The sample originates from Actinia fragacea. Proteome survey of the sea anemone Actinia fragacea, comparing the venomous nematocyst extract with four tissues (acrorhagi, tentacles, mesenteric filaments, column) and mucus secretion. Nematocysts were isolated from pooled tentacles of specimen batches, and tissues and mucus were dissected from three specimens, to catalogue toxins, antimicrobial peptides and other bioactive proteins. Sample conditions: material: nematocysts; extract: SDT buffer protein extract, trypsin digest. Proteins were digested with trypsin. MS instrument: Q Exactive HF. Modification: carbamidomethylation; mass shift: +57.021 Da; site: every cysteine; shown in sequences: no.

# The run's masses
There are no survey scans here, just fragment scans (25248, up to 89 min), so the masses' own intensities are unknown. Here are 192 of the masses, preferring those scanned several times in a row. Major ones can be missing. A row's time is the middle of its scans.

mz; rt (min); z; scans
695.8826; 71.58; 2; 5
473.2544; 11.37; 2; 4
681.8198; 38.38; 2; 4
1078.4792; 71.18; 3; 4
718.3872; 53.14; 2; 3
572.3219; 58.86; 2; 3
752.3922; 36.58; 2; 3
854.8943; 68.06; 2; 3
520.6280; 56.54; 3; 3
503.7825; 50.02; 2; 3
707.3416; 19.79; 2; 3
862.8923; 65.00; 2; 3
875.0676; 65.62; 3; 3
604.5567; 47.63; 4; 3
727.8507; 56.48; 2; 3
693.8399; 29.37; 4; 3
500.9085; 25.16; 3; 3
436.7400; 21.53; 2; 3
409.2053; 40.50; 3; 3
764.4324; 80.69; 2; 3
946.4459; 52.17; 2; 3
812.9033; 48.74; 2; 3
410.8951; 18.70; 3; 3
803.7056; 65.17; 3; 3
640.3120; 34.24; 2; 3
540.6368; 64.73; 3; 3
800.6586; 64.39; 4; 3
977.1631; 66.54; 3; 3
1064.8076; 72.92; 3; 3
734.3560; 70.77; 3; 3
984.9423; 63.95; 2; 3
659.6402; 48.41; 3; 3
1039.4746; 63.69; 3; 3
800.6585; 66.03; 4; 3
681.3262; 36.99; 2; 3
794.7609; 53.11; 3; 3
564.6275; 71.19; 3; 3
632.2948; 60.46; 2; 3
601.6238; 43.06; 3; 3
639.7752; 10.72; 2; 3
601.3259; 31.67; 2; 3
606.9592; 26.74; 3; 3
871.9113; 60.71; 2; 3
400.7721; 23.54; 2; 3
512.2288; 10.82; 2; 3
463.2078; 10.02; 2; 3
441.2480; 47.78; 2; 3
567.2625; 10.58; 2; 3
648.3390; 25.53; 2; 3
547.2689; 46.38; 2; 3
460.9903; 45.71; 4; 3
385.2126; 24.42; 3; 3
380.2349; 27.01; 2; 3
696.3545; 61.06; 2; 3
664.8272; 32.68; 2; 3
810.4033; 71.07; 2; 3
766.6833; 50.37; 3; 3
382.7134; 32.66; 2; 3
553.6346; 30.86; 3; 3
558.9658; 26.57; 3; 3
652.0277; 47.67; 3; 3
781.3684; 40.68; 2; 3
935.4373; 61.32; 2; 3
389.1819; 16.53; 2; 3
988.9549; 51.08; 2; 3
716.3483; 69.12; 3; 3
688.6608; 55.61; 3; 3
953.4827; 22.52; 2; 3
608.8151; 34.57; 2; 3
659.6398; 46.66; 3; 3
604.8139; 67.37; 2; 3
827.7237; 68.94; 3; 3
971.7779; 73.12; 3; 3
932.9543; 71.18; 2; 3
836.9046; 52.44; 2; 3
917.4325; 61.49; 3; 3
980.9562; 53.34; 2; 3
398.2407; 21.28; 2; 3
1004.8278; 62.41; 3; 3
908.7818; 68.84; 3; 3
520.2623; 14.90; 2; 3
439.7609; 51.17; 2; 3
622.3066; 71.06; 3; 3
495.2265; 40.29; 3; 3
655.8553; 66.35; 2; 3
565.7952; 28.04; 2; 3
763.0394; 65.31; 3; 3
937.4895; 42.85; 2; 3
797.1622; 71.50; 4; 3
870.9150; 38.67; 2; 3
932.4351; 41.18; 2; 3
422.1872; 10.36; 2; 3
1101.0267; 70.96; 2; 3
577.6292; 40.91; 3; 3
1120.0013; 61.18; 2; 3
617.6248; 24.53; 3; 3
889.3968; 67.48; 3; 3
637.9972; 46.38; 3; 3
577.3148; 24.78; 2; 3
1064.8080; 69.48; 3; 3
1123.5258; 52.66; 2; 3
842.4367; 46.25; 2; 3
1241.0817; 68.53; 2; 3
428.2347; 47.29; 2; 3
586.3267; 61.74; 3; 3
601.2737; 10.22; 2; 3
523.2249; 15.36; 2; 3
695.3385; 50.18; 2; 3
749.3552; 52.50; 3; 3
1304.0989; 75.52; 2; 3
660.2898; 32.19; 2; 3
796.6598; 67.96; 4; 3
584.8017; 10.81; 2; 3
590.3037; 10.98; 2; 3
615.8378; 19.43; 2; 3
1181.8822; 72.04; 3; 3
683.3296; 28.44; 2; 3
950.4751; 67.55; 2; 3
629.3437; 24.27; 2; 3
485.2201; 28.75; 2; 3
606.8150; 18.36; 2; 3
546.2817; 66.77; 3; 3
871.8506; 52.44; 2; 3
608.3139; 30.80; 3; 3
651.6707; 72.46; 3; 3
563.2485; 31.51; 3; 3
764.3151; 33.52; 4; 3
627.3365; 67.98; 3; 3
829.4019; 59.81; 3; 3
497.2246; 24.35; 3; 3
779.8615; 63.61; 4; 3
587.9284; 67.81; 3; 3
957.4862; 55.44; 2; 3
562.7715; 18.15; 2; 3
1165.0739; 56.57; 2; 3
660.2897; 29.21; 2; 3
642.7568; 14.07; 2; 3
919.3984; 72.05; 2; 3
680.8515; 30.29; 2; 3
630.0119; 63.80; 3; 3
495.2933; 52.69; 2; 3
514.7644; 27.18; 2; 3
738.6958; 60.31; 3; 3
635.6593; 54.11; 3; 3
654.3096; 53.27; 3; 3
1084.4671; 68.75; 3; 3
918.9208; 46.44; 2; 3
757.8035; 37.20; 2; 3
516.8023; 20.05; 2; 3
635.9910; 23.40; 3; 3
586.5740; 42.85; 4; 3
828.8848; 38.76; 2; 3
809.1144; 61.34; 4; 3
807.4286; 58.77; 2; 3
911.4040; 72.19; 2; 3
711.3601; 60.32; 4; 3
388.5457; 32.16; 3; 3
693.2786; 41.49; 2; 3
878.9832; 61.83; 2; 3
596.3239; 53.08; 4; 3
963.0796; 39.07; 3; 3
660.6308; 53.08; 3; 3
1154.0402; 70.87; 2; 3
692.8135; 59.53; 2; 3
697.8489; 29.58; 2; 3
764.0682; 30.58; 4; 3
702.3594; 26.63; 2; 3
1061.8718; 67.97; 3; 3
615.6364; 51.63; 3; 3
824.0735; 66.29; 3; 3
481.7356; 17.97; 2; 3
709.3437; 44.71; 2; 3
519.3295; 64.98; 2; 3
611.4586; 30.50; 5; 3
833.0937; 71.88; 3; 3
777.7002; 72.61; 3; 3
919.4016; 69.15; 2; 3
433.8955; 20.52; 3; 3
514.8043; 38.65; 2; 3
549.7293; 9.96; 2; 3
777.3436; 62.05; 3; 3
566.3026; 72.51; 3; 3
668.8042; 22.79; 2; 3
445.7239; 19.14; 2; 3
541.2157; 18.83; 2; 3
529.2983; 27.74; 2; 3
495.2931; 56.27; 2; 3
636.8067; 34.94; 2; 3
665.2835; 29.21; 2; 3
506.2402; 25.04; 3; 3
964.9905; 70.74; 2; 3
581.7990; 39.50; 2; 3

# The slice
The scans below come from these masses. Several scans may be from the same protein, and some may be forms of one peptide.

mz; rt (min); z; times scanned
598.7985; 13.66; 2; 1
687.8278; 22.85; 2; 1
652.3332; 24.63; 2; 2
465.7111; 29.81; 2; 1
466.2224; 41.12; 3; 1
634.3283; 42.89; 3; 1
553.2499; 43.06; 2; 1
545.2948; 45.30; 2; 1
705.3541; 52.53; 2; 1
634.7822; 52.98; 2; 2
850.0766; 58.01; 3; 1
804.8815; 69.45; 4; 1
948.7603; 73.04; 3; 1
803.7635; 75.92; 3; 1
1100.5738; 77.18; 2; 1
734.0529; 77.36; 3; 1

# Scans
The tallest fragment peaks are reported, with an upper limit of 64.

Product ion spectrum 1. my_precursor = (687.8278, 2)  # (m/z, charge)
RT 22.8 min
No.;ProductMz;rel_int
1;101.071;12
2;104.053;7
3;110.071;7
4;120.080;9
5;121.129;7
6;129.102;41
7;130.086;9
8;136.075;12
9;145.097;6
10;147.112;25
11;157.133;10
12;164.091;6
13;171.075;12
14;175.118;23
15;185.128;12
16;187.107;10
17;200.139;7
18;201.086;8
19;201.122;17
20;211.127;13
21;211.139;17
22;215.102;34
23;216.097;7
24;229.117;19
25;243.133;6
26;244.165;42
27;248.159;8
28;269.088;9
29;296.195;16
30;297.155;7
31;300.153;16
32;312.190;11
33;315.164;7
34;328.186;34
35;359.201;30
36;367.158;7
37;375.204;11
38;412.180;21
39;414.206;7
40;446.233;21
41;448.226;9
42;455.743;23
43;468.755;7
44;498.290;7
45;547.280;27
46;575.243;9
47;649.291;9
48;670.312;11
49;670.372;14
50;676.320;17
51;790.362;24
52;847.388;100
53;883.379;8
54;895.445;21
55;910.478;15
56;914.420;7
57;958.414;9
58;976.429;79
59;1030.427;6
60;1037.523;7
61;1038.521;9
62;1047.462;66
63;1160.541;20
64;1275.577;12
Shortlist: {"VDLAEGNETSPSR": 0.99}
From: Dynamin-like GTPase OPA1, mitochondrial (LOC116302702, A0A6P8INH0, Actinia tenebrosa)
Ions assigned: 175.118 y1, 359.201 y3, 446.233 y4, 547.280 y5, 676.320 y6, 790.362 y7, 847.388 y8, 976.429 y9, 1047.462 y10, 1160.541 y11, 1275.577 y12, 215.102 b2, 328.186 b3, 958.414 y9-H2O, 1030.427 y10-NH3, 187.107 a2, 157.133 int. LA-CO, 185.128 int. LA, 201.086 int. AE, 201.122 int. DL-CO, 229.117 int. DL, 300.153 int. DLA

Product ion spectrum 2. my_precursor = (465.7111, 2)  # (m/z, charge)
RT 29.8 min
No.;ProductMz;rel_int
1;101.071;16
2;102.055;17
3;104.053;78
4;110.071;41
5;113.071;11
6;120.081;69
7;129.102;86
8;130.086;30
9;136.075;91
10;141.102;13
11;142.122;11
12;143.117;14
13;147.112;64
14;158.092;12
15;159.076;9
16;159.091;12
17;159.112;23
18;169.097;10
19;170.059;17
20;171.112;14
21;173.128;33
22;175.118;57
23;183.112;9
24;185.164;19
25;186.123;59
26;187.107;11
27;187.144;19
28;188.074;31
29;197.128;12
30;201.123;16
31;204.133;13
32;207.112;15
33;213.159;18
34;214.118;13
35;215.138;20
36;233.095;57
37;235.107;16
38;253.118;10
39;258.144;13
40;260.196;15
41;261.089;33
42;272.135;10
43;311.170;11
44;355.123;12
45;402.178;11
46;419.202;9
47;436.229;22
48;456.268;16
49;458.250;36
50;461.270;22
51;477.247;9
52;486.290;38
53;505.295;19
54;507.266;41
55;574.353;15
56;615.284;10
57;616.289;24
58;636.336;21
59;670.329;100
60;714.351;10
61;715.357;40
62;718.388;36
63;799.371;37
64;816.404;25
Shortlist: {"MEYAFNR": 0.99}
From: Thimet oligopeptidase-like (LOC116297513, A0A6P8HZ08, Actinia tenebrosa)
Ions assigned: 175.118 y1, 436.229 y3, 507.266 y4, 670.329 y5, 799.371 y6, 261.089 b2, 158.092 y1-NH3, 272.135 y2-NH3, 419.202 y3-NH3, 233.095 a2, 102.055 imm(E), 104.053 imm(M), 120.081 imm(F), 136.075 imm(Y)

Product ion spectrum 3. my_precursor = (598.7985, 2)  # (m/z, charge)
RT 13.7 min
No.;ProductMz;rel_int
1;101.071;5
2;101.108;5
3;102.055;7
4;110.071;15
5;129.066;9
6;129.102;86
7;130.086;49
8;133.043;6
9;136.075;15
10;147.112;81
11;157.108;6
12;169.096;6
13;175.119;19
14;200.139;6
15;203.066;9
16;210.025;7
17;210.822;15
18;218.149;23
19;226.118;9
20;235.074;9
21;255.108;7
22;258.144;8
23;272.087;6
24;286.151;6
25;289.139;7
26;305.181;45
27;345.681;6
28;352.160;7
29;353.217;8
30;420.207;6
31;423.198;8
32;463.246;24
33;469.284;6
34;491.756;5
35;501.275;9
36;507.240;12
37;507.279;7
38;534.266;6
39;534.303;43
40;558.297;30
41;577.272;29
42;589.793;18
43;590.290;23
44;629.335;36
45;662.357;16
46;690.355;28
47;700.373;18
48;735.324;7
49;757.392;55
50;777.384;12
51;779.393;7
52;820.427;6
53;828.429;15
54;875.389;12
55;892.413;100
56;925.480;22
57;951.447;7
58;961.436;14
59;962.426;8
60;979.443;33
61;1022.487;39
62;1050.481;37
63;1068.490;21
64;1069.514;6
Shortlist: {"REYQLSDSAK": 0.99}
From: Guanine nucleotide-binding protein subunit alpha (LOC116288167, A0A6P8H5S7, Actinia tenebrosa)
Ions assigned: 147.112 y1, 218.149 y2, 305.181 y3, 420.207 y4, 507.240 y5, 286.151 b2, 577.272 b4, 690.355 b5, 345.681 b5(2+), 777.384 b6, 892.413 b7, 979.443 b8, 1050.481 b9, 129.102 y1-H2O, 130.086 y1-NH3, 200.139 y2-H2O, 875.389 b7-NH3, 961.436 b8-H2O, 962.426 b8-NH3, 662.357 a5, 951.447 a8, 1022.487 a9, 589.793 precursor-H2O(2+), 590.290 precursor-NH3(2+), 203.066 int. SD, 101.071 imm(Q), 101.108 imm(K), 102.055 imm(E), 136.075 imm(Y)

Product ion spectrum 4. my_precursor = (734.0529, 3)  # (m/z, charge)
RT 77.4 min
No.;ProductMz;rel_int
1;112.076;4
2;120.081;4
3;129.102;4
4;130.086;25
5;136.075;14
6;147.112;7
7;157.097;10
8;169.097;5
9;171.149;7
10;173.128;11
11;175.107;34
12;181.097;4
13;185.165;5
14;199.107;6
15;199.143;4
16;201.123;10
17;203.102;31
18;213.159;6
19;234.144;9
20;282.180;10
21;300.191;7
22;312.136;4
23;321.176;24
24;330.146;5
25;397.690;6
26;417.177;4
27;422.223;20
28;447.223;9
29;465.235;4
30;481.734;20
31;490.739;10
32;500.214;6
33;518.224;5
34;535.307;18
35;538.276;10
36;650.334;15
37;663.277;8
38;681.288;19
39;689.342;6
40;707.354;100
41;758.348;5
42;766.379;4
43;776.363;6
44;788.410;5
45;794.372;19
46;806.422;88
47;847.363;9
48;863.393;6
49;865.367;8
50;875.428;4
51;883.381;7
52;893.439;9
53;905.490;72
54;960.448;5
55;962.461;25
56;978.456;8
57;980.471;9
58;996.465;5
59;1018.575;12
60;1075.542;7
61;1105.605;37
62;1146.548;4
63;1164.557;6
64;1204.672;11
Shortlist: {"TTPTMSTYLVSIVVGDLTSSK": 0.99}
From: Aminopeptidase (LOC116303099, A0A6P8IPN2, Actinia tenebrosa)
Ions assigned: 147.112 y1, 234.144 y2, 321.176 y3, 422.223 y4, 535.307 y5, 650.334 y6, 707.354 y7, 806.422 y8, 905.490 y9, 1018.575 y10, 1105.605 y11, 1204.672 y12, 203.102 b2, 883.381 b8, 996.465 b9, 129.102 y1-H2O, 130.086 y1-NH3, 689.342 y7-H2O, 788.410 y8-H2O, 865.367 b8-H2O, 978.456 b9-H2O, 1164.557 b11-H2O, 175.107 a2, 157.097 int. VG, 171.149 int. VV-CO, 173.128 int. SI-CO, 181.097 int. TP-H2O, 185.165 int. LV-CO, 199.107 int. TP, 199.143 int. VV, 201.123 int. SI, 213.159 int. LV, 282.180 int. LVS-H2O, 300.191 int. LVS, 312.136 int. PTM-H2O, 330.146 int. PTM, 417.177 int. PTMS, 465.235 int. STYL, 518.224 int. PTMST, 681.288 int. PTMSTY, 136.075 imm(Y)

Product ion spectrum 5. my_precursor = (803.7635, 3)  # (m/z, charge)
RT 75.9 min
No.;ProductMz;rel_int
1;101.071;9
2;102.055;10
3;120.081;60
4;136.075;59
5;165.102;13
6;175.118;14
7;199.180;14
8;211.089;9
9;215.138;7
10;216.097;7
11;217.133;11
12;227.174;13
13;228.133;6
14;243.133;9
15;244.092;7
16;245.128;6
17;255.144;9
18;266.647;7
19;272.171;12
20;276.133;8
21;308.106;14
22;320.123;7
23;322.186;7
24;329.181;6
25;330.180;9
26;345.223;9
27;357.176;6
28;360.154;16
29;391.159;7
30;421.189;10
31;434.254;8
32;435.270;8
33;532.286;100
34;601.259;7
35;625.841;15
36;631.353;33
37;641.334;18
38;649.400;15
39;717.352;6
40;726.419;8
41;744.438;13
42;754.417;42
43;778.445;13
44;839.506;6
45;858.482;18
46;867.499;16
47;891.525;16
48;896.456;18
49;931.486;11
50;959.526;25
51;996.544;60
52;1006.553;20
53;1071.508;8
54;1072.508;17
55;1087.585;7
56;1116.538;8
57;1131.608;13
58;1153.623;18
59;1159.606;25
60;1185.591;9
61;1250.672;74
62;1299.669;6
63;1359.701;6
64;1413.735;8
Shortlist: {"ARAPTSGIIEYPFDLETIIFR": 0.99}
From: Guanine nucleotide-binding protein subunit alpha (LOC116288167, A0A6P8H5S7, Actinia tenebrosa)
Ions assigned: 175.118 y1, 322.186 y2, 435.270 y3, 649.400 y5, 778.445 y6, 891.525 y7, 1006.553 y8, 1153.623 y9, 1250.672 y10, 625.841 y10(2+), 1413.735 y11, 641.334 b7, 754.417 b8, 867.499 b9, 434.254 b9(2+), 996.544 b10, 1159.606 b11, 726.419 a8, 839.506 a9, 1131.608 a11, 199.180 int. II-CO, 215.138 int. TI, 217.133 int. PF-CO, 227.174 int. II, 243.133 int. IE, 245.128 int. PF, 357.176 int. APTS, 360.154 int. PFD, 102.055 imm(E), 120.081 imm(F), 136.075 imm(Y)
Looks chimeric with: FDGALNVDLTEFQTNLVPYPR, charge 3, m/z 803.74; its peaks: 272.171 y2, 320.123 b3, 391.159 b4, 532.286 y4, 631.353 y5, 717.352 b7, 744.438 y6, 858.482 y7, 959.526 y8, 1087.585 y9

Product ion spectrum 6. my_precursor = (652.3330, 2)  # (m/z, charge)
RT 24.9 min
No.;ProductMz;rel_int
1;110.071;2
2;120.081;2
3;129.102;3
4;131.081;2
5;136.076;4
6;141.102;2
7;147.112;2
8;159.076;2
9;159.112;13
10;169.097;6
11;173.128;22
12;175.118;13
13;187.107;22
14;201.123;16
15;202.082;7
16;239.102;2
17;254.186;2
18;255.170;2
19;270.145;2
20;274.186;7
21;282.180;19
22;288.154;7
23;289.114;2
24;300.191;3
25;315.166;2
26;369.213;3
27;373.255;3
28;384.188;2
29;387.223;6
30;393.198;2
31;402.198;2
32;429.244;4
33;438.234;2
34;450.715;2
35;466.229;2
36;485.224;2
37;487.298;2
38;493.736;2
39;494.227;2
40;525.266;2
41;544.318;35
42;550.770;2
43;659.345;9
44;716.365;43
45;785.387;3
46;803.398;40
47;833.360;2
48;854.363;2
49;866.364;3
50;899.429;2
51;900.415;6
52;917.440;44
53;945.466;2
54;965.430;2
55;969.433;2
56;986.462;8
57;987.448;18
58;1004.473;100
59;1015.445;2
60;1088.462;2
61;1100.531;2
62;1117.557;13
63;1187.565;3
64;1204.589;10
Shortlist: {"VSISNSGDGNVVR": 0.99}
From: Uncharacterized protein LOC116295241 (LOC116295241, A0A6P8I1W5, Actinia tenebrosa)
Ions assigned: 175.118 y1, 274.186 y2, 373.255 y3, 487.298 y4, 544.318 y5, 659.345 y6, 716.365 y7, 803.398 y8, 402.198 y8(2+), 917.440 y9, 1004.473 y10, 1117.557 y11, 1204.589 y12, 187.107 b2, 300.191 b3, 387.223 b4, 785.387 y8-H2O, 393.198 y8-H2O(2+), 899.429 y9-H2O, 900.415 y9-NH3, 450.715 y9-NH3(2+), 986.462 y10-H2O, 987.448 y10-NH3, 493.736 y10-H2O(2+), 494.227 y10-NH3(2+), 1100.531 y11-NH3, 550.770 y11-NH3(2+), 1187.565 y12-NH3, 169.097 b2-H2O, 282.180 b3-H2O, 369.213 b4-H2O, 159.112 a2, 173.128 int. SI-CO, 201.123 int. SI, 202.082 int. SN, 270.145 int. SIS-H2O, 288.154 int. SIS, 289.114 int. SNS, 315.166 int. ISN

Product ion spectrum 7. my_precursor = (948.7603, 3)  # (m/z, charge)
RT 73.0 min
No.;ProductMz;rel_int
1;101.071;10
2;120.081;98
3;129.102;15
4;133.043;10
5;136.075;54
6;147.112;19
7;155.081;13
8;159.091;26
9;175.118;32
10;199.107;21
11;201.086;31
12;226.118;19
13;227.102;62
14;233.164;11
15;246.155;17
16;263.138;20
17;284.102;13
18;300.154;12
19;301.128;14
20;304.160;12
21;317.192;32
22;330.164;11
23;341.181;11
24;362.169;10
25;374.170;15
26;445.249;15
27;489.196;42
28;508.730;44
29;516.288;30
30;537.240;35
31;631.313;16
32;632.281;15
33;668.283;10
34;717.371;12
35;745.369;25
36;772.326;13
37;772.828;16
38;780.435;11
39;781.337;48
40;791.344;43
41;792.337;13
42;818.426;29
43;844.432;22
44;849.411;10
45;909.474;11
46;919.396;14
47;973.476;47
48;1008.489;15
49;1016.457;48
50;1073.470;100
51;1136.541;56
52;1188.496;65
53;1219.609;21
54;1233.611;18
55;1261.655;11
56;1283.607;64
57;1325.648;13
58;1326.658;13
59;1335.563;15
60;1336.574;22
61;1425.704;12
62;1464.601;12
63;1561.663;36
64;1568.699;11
Shortlist: {"IM[Oxidation]FSHLVEYFPEFDGPQCDAQAAR": 0.99}
From: Guanine nucleotide-binding protein subunit alpha (LOC116288167, A0A6P8H5S7, Actinia tenebrosa)
Ions assigned: 175.118 y1, 246.155 y2, 317.192 y3, 445.249 y4, 516.288 y5, 631.313 y6, 791.344 y7, 919.396 y8, 1016.457 y9, 508.730 y9(2+), 1073.470 y10, 537.240 y10(2+), 1188.496 y11, 1335.563 y12, 668.283 y12(2+), 1464.601 y13, 1561.663 y14, 781.337 y14(2+), 632.281 b5, 745.369 b6, 844.432 b7, 973.476 b8, 1136.541 b9, 1283.607 b10, 772.326 y14-H2O(2+), 772.828 y14-NH3(2+), 780.435 b7-CH4SO, 909.474 b8-CH4SO, 1219.609 b10-CH4SO, 717.371 a6, 155.081 int. GP, 199.107 int. PE-CO, 226.118 int. PQ, 227.102 int. PE, 374.170 int. FPE, 489.196 int. PEFD, 101.071 imm(Q), 120.081 imm(F), 133.043 imm(C(cam)), 136.075 imm(Y), 1336.574 y12 M+1

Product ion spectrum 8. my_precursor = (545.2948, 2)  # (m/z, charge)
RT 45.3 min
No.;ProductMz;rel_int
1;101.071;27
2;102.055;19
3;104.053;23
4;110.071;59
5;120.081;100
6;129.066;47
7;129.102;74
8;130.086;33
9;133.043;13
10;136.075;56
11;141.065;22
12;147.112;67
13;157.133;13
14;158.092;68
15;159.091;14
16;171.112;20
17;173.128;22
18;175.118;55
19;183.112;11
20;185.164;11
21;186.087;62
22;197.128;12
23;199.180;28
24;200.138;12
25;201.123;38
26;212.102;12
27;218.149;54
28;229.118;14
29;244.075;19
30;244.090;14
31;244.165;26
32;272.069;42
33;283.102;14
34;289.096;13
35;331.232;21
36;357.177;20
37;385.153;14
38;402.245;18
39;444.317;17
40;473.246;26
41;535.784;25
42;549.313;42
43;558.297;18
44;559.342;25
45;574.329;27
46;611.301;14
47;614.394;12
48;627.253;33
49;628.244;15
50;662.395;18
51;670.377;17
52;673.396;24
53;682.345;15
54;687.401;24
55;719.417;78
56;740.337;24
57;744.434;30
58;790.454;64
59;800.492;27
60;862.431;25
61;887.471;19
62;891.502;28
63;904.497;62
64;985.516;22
Shortlist: {"NANAGLFNLR": 0.99}
From: Thimet oligopeptidase-like (LOC116297513, A0A6P8HZ08, Actinia tenebrosa)
Ions assigned: 175.118 y1, 402.245 y3, 549.313 y4, 662.395 y5, 719.417 y6, 790.454 y7, 904.497 y8, 186.087 b2, 887.471 y8-NH3, 283.102 b3-NH3, 158.092 a2, 120.081 imm(F)
Looks chimeric with: QCLQDLLAK, charge 2, m/z 544.79; its peaks: 147.112 y1, 218.149 y2, 289.096 b2, 331.232 y3, 444.317 y4, 559.342 y5, 687.401 y6

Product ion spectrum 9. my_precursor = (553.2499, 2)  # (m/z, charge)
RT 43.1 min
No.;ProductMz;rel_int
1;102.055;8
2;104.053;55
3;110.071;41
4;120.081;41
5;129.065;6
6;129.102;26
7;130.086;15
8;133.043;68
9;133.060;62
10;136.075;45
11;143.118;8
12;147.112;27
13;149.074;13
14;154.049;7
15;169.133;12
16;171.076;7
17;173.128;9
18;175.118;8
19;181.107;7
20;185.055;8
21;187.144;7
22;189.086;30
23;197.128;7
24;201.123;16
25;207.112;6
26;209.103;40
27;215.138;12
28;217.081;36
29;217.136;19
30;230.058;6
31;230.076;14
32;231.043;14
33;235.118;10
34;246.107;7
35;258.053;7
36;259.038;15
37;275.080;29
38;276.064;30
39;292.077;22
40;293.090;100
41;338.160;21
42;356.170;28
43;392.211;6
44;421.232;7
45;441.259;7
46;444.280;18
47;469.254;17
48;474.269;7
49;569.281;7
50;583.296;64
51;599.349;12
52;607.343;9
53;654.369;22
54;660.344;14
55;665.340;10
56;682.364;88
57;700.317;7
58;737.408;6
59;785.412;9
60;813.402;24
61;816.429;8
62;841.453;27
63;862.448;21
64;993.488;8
Shortlist: {"HAFINVMCN": 0.99}
From: Uncharacterized protein LOC116295241 (LOC116295241, A0A6P8I1W5, Actinia tenebrosa)
Ions assigned: 133.060 y1, 293.090 y2, 209.103 b2, 356.170 b3, 469.254 b4, 583.296 b5, 682.364 b6, 813.402 b7, 275.080 y2-H2O, 276.064 y2-NH3, 338.160 b3-H2O, 665.340 b6-NH3, 181.107 a2, 441.259 a4, 654.369 a6, 785.412 a7, 292.077 int. MC, 474.269 int. FINV, 104.053 imm(M), 110.071 imm(H), 120.081 imm(F), 133.043 imm(C(cam))

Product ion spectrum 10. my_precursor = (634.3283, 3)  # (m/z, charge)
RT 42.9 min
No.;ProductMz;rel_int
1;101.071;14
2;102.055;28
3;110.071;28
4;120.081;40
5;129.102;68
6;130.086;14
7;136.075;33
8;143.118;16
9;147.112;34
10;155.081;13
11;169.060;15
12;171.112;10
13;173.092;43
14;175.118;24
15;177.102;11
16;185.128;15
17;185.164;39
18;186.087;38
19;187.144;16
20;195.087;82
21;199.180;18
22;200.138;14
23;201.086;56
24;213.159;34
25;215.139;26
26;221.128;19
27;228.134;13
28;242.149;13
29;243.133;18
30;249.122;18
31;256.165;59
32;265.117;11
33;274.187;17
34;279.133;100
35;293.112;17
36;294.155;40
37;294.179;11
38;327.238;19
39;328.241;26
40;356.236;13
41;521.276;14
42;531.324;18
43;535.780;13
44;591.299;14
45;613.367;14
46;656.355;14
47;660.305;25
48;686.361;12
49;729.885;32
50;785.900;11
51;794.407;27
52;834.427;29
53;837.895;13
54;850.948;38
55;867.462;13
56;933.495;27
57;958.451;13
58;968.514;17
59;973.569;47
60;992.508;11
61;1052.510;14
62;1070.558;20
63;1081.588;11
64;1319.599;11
Shortlist: {"AELEFLQHVSTDKEVR": 0.99}
From: Thimet oligopeptidase-like (LOC116297513, A0A6P8HZ08, Actinia tenebrosa)
Ions assigned: 175.118 y1, 274.187 y2, 531.324 y4, 834.427 y7, 933.495 y8, 1070.558 y9, 535.780 y9(2+), 656.355 y11(2+), 729.885 y12(2+), 794.407 y13(2+), 850.948 y14(2+), 201.086 b2, 591.299 y10-NH3(2+), 785.900 y13-NH3(2+), 173.092 a2, 101.071 imm(Q), 102.055 imm(E), 110.071 imm(H), 120.081 imm(F)

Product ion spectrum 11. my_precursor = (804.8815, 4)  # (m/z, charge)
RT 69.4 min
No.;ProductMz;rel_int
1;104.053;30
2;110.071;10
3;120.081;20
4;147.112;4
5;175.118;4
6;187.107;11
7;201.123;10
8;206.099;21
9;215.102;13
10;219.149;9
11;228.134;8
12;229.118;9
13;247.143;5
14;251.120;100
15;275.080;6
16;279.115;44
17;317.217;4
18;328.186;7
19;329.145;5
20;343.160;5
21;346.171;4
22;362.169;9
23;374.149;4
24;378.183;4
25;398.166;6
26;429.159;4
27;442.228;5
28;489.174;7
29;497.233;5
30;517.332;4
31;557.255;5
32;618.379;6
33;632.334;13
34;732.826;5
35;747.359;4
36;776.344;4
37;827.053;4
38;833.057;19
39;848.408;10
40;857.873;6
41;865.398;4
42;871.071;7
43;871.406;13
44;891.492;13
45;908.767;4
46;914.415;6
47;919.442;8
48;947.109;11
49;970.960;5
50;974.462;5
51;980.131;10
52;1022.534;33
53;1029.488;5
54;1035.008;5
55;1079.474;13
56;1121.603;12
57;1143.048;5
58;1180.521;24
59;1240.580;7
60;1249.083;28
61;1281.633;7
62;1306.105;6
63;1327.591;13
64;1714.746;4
Shortlist: {"MFVDLNPDTDKIIYSHFTCATDTENIR": 0.99}
From: Guanine nucleotide-binding protein subunit alpha (LOC116288167, A0A6P8H5S7, Actinia tenebrosa)
Ions assigned: 175.118 y1, 632.334 y5, 747.359 y6, 848.408 y7, 919.442 y8, 1079.474 y9, 1180.521 y10, 1327.591 y11, 732.826 y12(2+), 776.344 y13(2+), 1714.746 y14, 857.873 y14(2+), 914.415 y15(2+), 970.960 y16(2+), 1035.008 y17(2+), 1143.048 y19(2+), 1249.083 y21(2+), 833.057 y21(3+), 1306.105 y22(2+), 871.071 y22(3+), 908.767 y23(3+), 947.109 y24(3+), 980.131 y25(3+), 279.115 b2, 378.183 b3, 251.120 a2, 187.107 int. VD-CO, 201.123 int. DL-CO, 215.102 int. VD, 219.149 int. FV-CO, 228.134 int. LN, 229.118 int. DL, 247.143 int. FV, 328.186 int. VDL, 343.160 int. DLN, 362.169 int. FVD, 429.159 int. PDTD, 442.228 int. VDLN, 557.255 int. PDTDK, 104.053 imm(M), 110.071 imm(H), 120.081 imm(F), 871.406 y22(3+) M+1

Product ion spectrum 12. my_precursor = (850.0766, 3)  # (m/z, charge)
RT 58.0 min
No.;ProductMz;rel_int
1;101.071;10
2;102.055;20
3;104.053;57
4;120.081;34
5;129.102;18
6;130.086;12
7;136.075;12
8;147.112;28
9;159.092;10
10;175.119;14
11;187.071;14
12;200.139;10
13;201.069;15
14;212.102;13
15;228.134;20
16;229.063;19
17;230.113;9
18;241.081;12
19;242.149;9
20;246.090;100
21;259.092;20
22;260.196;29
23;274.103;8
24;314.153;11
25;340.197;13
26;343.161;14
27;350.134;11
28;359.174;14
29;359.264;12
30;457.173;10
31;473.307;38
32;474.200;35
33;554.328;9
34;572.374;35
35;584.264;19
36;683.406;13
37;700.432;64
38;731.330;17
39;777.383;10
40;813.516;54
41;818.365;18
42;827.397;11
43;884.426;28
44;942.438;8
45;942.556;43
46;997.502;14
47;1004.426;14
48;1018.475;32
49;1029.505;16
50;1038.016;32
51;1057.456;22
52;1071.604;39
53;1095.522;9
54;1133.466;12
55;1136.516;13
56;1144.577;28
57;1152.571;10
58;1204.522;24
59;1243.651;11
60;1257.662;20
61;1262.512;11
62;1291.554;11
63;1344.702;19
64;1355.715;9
Shortlist: {"MNIDPNKEDFSGEEEIQVNVIK": 0.99}
From: Aminopeptidase (LOC116303099, A0A6P8IPN2, Actinia tenebrosa)
Ions assigned: 147.112 y1, 260.196 y2, 359.264 y3, 473.307 y4, 572.374 y5, 700.432 y6, 813.516 y7, 942.556 y8, 1071.604 y9, 1257.662 y11, 1344.702 y12, 1038.016 y18(2+), 1095.522 y19(2+), 246.090 b2, 359.174 b3, 474.200 b4, 942.438 b8, 1057.456 b9, 1204.522 b10, 1291.554 b11, 129.102 y1-H2O, 130.086 y1-NH3, 683.406 y6-NH3, 1029.505 y18-NH3(2+), 229.063 b2-NH3, 457.173 b4-NH3, 1136.516 b20-NH3(2+), 187.071 int. GE, 200.139 int. NI-CO, 212.102 int. PN, 228.134 int. NI, 241.081 int. EE-H2O, 242.149 int. IQ, 259.092 int. EE, 274.103 int. SGE, 340.197 int. PNK, 343.161 int. NID, 350.134 int. DFS, 584.264 int. PNKED, 731.330 int. PNKEDF, 101.071 imm(Q), 102.055 imm(E), 104.053 imm(M), 120.081 imm(F)

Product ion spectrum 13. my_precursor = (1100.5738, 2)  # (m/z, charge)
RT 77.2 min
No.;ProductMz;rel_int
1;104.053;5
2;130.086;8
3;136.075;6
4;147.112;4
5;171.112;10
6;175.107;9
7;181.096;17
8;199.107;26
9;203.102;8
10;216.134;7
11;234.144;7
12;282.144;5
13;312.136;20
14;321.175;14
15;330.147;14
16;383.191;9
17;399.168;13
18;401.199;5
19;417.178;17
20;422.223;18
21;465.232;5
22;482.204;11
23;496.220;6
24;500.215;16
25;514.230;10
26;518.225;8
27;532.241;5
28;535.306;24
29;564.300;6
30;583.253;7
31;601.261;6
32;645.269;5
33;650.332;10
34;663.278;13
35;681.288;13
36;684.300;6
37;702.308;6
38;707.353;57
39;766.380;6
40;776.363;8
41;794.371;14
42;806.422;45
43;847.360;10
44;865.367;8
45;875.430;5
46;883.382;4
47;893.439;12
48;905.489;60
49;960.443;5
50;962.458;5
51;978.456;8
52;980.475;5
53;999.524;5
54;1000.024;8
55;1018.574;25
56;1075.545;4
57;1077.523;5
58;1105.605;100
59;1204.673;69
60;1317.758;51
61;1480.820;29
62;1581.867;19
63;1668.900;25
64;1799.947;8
The same neutral mass as scan 4, at another charge and at about the same time. Recurring here: that scan's y5, y6, y7, y8, y9, y10, y11 and y12.
Shortlist: {"TTPTMSTYLVSIVVGDLTSSK": 0.99}
From: Aminopeptidase (LOC116303099, A0A6P8IPN2, Actinia tenebrosa)
Ions assigned: 147.112 y1, 234.144 y2, 321.175 y3, 422.223 y4, 535.306 y5, 650.332 y6, 707.353 y7, 806.422 y8, 905.489 y9, 1018.574 y10, 1105.605 y11, 1204.673 y12, 1317.758 y13, 1480.820 y14, 1581.867 y15, 1668.900 y16, 1799.947 y17, 999.524 y19(2+), 203.102 b2, 401.199 b4, 532.241 b5, 883.382 b8, 130.086 y1-NH3, 216.134 y2-H2O, 282.144 b3-H2O, 383.191 b4-H2O, 514.230 b5-H2O, 601.261 b6-H2O, 702.308 b7-H2O, 865.367 b8-H2O, 978.456 b9-H2O, 1077.523 b10-H2O, 175.107 a2, 171.112 int. TP-CO, 181.096 int. TP-H2O, 199.107 int. TP, 312.136 int. PTM-H2O, 330.147 int. PTM, 417.178 int. PTMS, 465.232 int. STYL, 518.225 int. PTMST, 681.288 int. PTMSTY, 104.053 imm(M), 136.075 imm(Y), 1000.024 y19(2+) M+1

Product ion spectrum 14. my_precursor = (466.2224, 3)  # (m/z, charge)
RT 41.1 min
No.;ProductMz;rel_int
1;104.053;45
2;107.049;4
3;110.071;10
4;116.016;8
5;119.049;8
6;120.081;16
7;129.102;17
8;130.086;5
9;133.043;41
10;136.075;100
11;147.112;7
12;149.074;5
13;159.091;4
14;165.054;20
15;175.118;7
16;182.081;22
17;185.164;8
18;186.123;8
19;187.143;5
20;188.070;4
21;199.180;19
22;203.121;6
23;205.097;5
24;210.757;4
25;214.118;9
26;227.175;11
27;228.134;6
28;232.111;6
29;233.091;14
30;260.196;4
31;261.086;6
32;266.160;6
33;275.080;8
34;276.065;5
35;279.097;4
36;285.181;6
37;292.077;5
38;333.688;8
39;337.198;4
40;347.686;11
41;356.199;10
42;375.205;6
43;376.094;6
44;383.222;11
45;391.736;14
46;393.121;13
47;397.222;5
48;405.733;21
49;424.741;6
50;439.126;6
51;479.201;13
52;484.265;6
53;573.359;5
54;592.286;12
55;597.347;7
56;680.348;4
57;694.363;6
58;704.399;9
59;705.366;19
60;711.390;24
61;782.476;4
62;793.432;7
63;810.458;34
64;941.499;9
Shortlist: {"KHAFINVMCNY": 0.99}
From: Uncharacterized protein LOC116295241 (LOC116295241, A0A6P8I1W5, Actinia tenebrosa)
Ions assigned: 182.081 y1, 266.160 b2, 337.198 b3, 484.265 b4, 597.347 b5, 711.390 b6, 356.199 b6(2+), 810.458 b7, 405.733 b7(2+), 941.499 b8, 279.097 y2-NH3, 439.126 y3-NH3, 694.363 b6-NH3, 347.686 b6-NH3(2+), 793.432 b7-NH3, 397.222 b7-NH3(2+), 186.123 int. NV-CO, 214.118 int. NV, 228.134 int. IN, 275.080 int. CN, 292.077 int. MC, 104.053 imm(M), 110.071 imm(H), 120.081 imm(F), 133.043 imm(C(cam)), 136.075 imm(Y)

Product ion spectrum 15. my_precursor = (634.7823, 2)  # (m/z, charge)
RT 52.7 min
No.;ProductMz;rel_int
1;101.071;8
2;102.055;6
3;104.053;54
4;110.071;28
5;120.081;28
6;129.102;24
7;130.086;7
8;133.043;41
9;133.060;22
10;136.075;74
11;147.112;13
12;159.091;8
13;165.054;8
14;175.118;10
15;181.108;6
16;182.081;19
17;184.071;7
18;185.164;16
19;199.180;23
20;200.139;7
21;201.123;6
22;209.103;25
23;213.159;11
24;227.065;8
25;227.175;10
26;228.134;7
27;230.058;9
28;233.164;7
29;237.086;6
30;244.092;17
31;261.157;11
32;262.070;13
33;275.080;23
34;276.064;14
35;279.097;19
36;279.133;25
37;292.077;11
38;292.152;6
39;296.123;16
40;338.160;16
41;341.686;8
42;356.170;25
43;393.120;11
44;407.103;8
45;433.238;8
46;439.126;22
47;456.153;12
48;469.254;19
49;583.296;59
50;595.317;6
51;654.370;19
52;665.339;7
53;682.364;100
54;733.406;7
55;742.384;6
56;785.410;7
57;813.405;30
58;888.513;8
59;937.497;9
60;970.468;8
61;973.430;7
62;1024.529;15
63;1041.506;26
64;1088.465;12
Against scan 14, the neutral mass is about 128.10 Da lighter. The peaks in common include that scan's y1. Moved by the same mass, divided by the ion's charge: scan 14's b3 to 209.103 (b2 here), b4 to 356.170 (b3 here), b5 to 469.254 (b4 here), b6 to 583.296 (b5 here), b6(2+) to 292.152 (b5(2+) here).
Shortlist: {"HAFINVMCNY": 0.99}
From: Uncharacterized protein LOC116295241 (LOC116295241, A0A6P8I1W5, Actinia tenebrosa)
Ions assigned: 182.081 y1, 296.123 y2, 456.153 y3, 209.103 b2, 356.170 b3, 469.254 b4, 583.296 b5, 292.152 b5(2+), 682.364 b6, 341.686 b6(2+), 813.405 b7, 973.430 b8, 279.097 y2-NH3, 439.126 y3-NH3, 338.160 b3-H2O, 665.339 b6-NH3, 181.108 a2, 654.370 a6, 785.410 a7, 200.139 int. IN-CO, 228.134 int. IN, 233.164 int. FI-CO, 261.157 int. FI, 275.080 int. CN, 292.077 int. MC, 104.053 imm(M), 110.071 imm(H), 120.081 imm(F), 133.043 imm(C(cam)), 136.075 imm(Y)

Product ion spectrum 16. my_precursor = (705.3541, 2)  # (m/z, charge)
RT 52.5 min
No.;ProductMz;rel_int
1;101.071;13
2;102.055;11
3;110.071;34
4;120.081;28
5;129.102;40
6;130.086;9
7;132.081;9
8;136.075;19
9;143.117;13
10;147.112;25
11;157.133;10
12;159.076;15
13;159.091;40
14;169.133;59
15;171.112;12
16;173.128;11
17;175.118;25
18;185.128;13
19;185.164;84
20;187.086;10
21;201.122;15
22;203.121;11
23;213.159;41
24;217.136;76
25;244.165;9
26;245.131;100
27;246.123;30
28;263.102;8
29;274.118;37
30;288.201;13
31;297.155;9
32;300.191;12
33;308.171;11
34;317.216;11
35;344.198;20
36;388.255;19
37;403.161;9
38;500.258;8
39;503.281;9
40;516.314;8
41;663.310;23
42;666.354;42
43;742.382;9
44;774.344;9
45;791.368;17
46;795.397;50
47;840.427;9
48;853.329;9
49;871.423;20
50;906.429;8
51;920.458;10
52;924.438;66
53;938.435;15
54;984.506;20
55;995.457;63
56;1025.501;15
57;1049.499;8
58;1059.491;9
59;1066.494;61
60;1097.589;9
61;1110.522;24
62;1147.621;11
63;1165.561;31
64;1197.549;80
Shortlist: {"LMVAGFQCDAGLK": 0.90}
From: Aminopeptidase (LOC116303099, A0A6P8IPN2, Actinia tenebrosa)
Ions assigned: 147.112 y1, 317.216 y3, 388.255 y4, 503.281 y5, 663.310 y6, 791.368 y7, 938.435 y8, 995.457 y9, 1066.494 y10, 1165.561 y11, 245.131 b2, 344.198 b3, 129.102 y1-H2O, 130.086 y1-NH3, 300.191 y3-NH3, 774.344 y7-NH3, 217.136 a2, 101.071 imm(Q), 120.081 imm(F)

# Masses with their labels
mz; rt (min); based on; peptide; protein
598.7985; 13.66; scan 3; REYQLSDSAK; Guanine nucleotide-binding protein subunit alpha (A0A6P8H5S7)
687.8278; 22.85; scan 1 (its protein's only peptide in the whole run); VDLAEGNETSPSR; Dynamin-like GTPase OPA1, mitochondrial (A0A6P8INH0) (rests on one peptide)
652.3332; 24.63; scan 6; VSISNSGDGNVVR; Uncharacterized protein LOC116295241 (A0A6P8I1W5)
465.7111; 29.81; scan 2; MEYAFNR; Thimet oligopeptidase-like (A0A6P8HZ08)
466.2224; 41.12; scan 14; KHAFINVMCNY; Uncharacterized protein LOC116295241 (A0A6P8I1W5)
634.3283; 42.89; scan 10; AELEFLQHVSTDKEVR; Thimet oligopeptidase-like (A0A6P8HZ08)
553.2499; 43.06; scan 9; HAFINVMCN; Uncharacterized protein LOC116295241 (A0A6P8I1W5)
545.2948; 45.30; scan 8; NANAGLFNLR; Thimet oligopeptidase-like (A0A6P8HZ08)
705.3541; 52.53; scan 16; LMVAGFQCDAGLK; Aminopeptidase (A0A6P8IPN2)
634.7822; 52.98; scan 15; HAFINVMCNY; Uncharacterized protein LOC116295241 (A0A6P8I1W5)
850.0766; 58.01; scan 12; MNIDPNKEDFSGEEEIQVNVIK; Aminopeptidase (A0A6P8IPN2)
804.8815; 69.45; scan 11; MFVDLNPDTDKIIYSHFTCATDTENIR; Guanine nucleotide-binding protein subunit alpha (A0A6P8H5S7)
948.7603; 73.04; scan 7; IM[Oxidation]FSHLVEYFPEFDGPQCDAQAAR; Guanine nucleotide-binding protein subunit alpha (A0A6P8H5S7)
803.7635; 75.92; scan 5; ARAPTSGIIEYPFDLETIIFR; Guanine nucleotide-binding protein subunit alpha (A0A6P8H5S7)
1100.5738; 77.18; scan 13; TTPTMSTYLVSIVVGDLTSSK; Aminopeptidase (A0A6P8IPN2)
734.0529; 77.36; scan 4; TTPTMSTYLVSIVVGDLTSSK; Aminopeptidase (A0A6P8IPN2)

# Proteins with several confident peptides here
- Scans 2, 8 and 10: 3 peptides of Thimet oligopeptidase-like (LOC116297513, A0A6P8HZ08, Actinia tenebrosa). These scans cover residues 67-82, 226-232 and 530-539 of its 665 residues.
- Scans 3, 5, 7 and 11: 4 peptides of Guanine nucleotide-binding protein subunit alpha (LOC116288167, A0A6P8H5S7, Actinia tenebrosa). These scans cover residues 144-153, 177-197, 278-301 and 307-333 of its 354 residues.
- Scans 4, 12, 13 and 16: 3 peptides of Aminopeptidase (LOC116303099, A0A6P8IPN2, Actinia tenebrosa). These scans cover residues 117-138, 281-301 and 756-768 of its 778 residues.
- Scans 6, 9, 14 and 15: 4 peptides of Uncharacterized protein LOC116295241 (LOC116295241, A0A6P8I1W5, Actinia tenebrosa). These scans cover residues 23-35 and 221-231 of its 231 residues.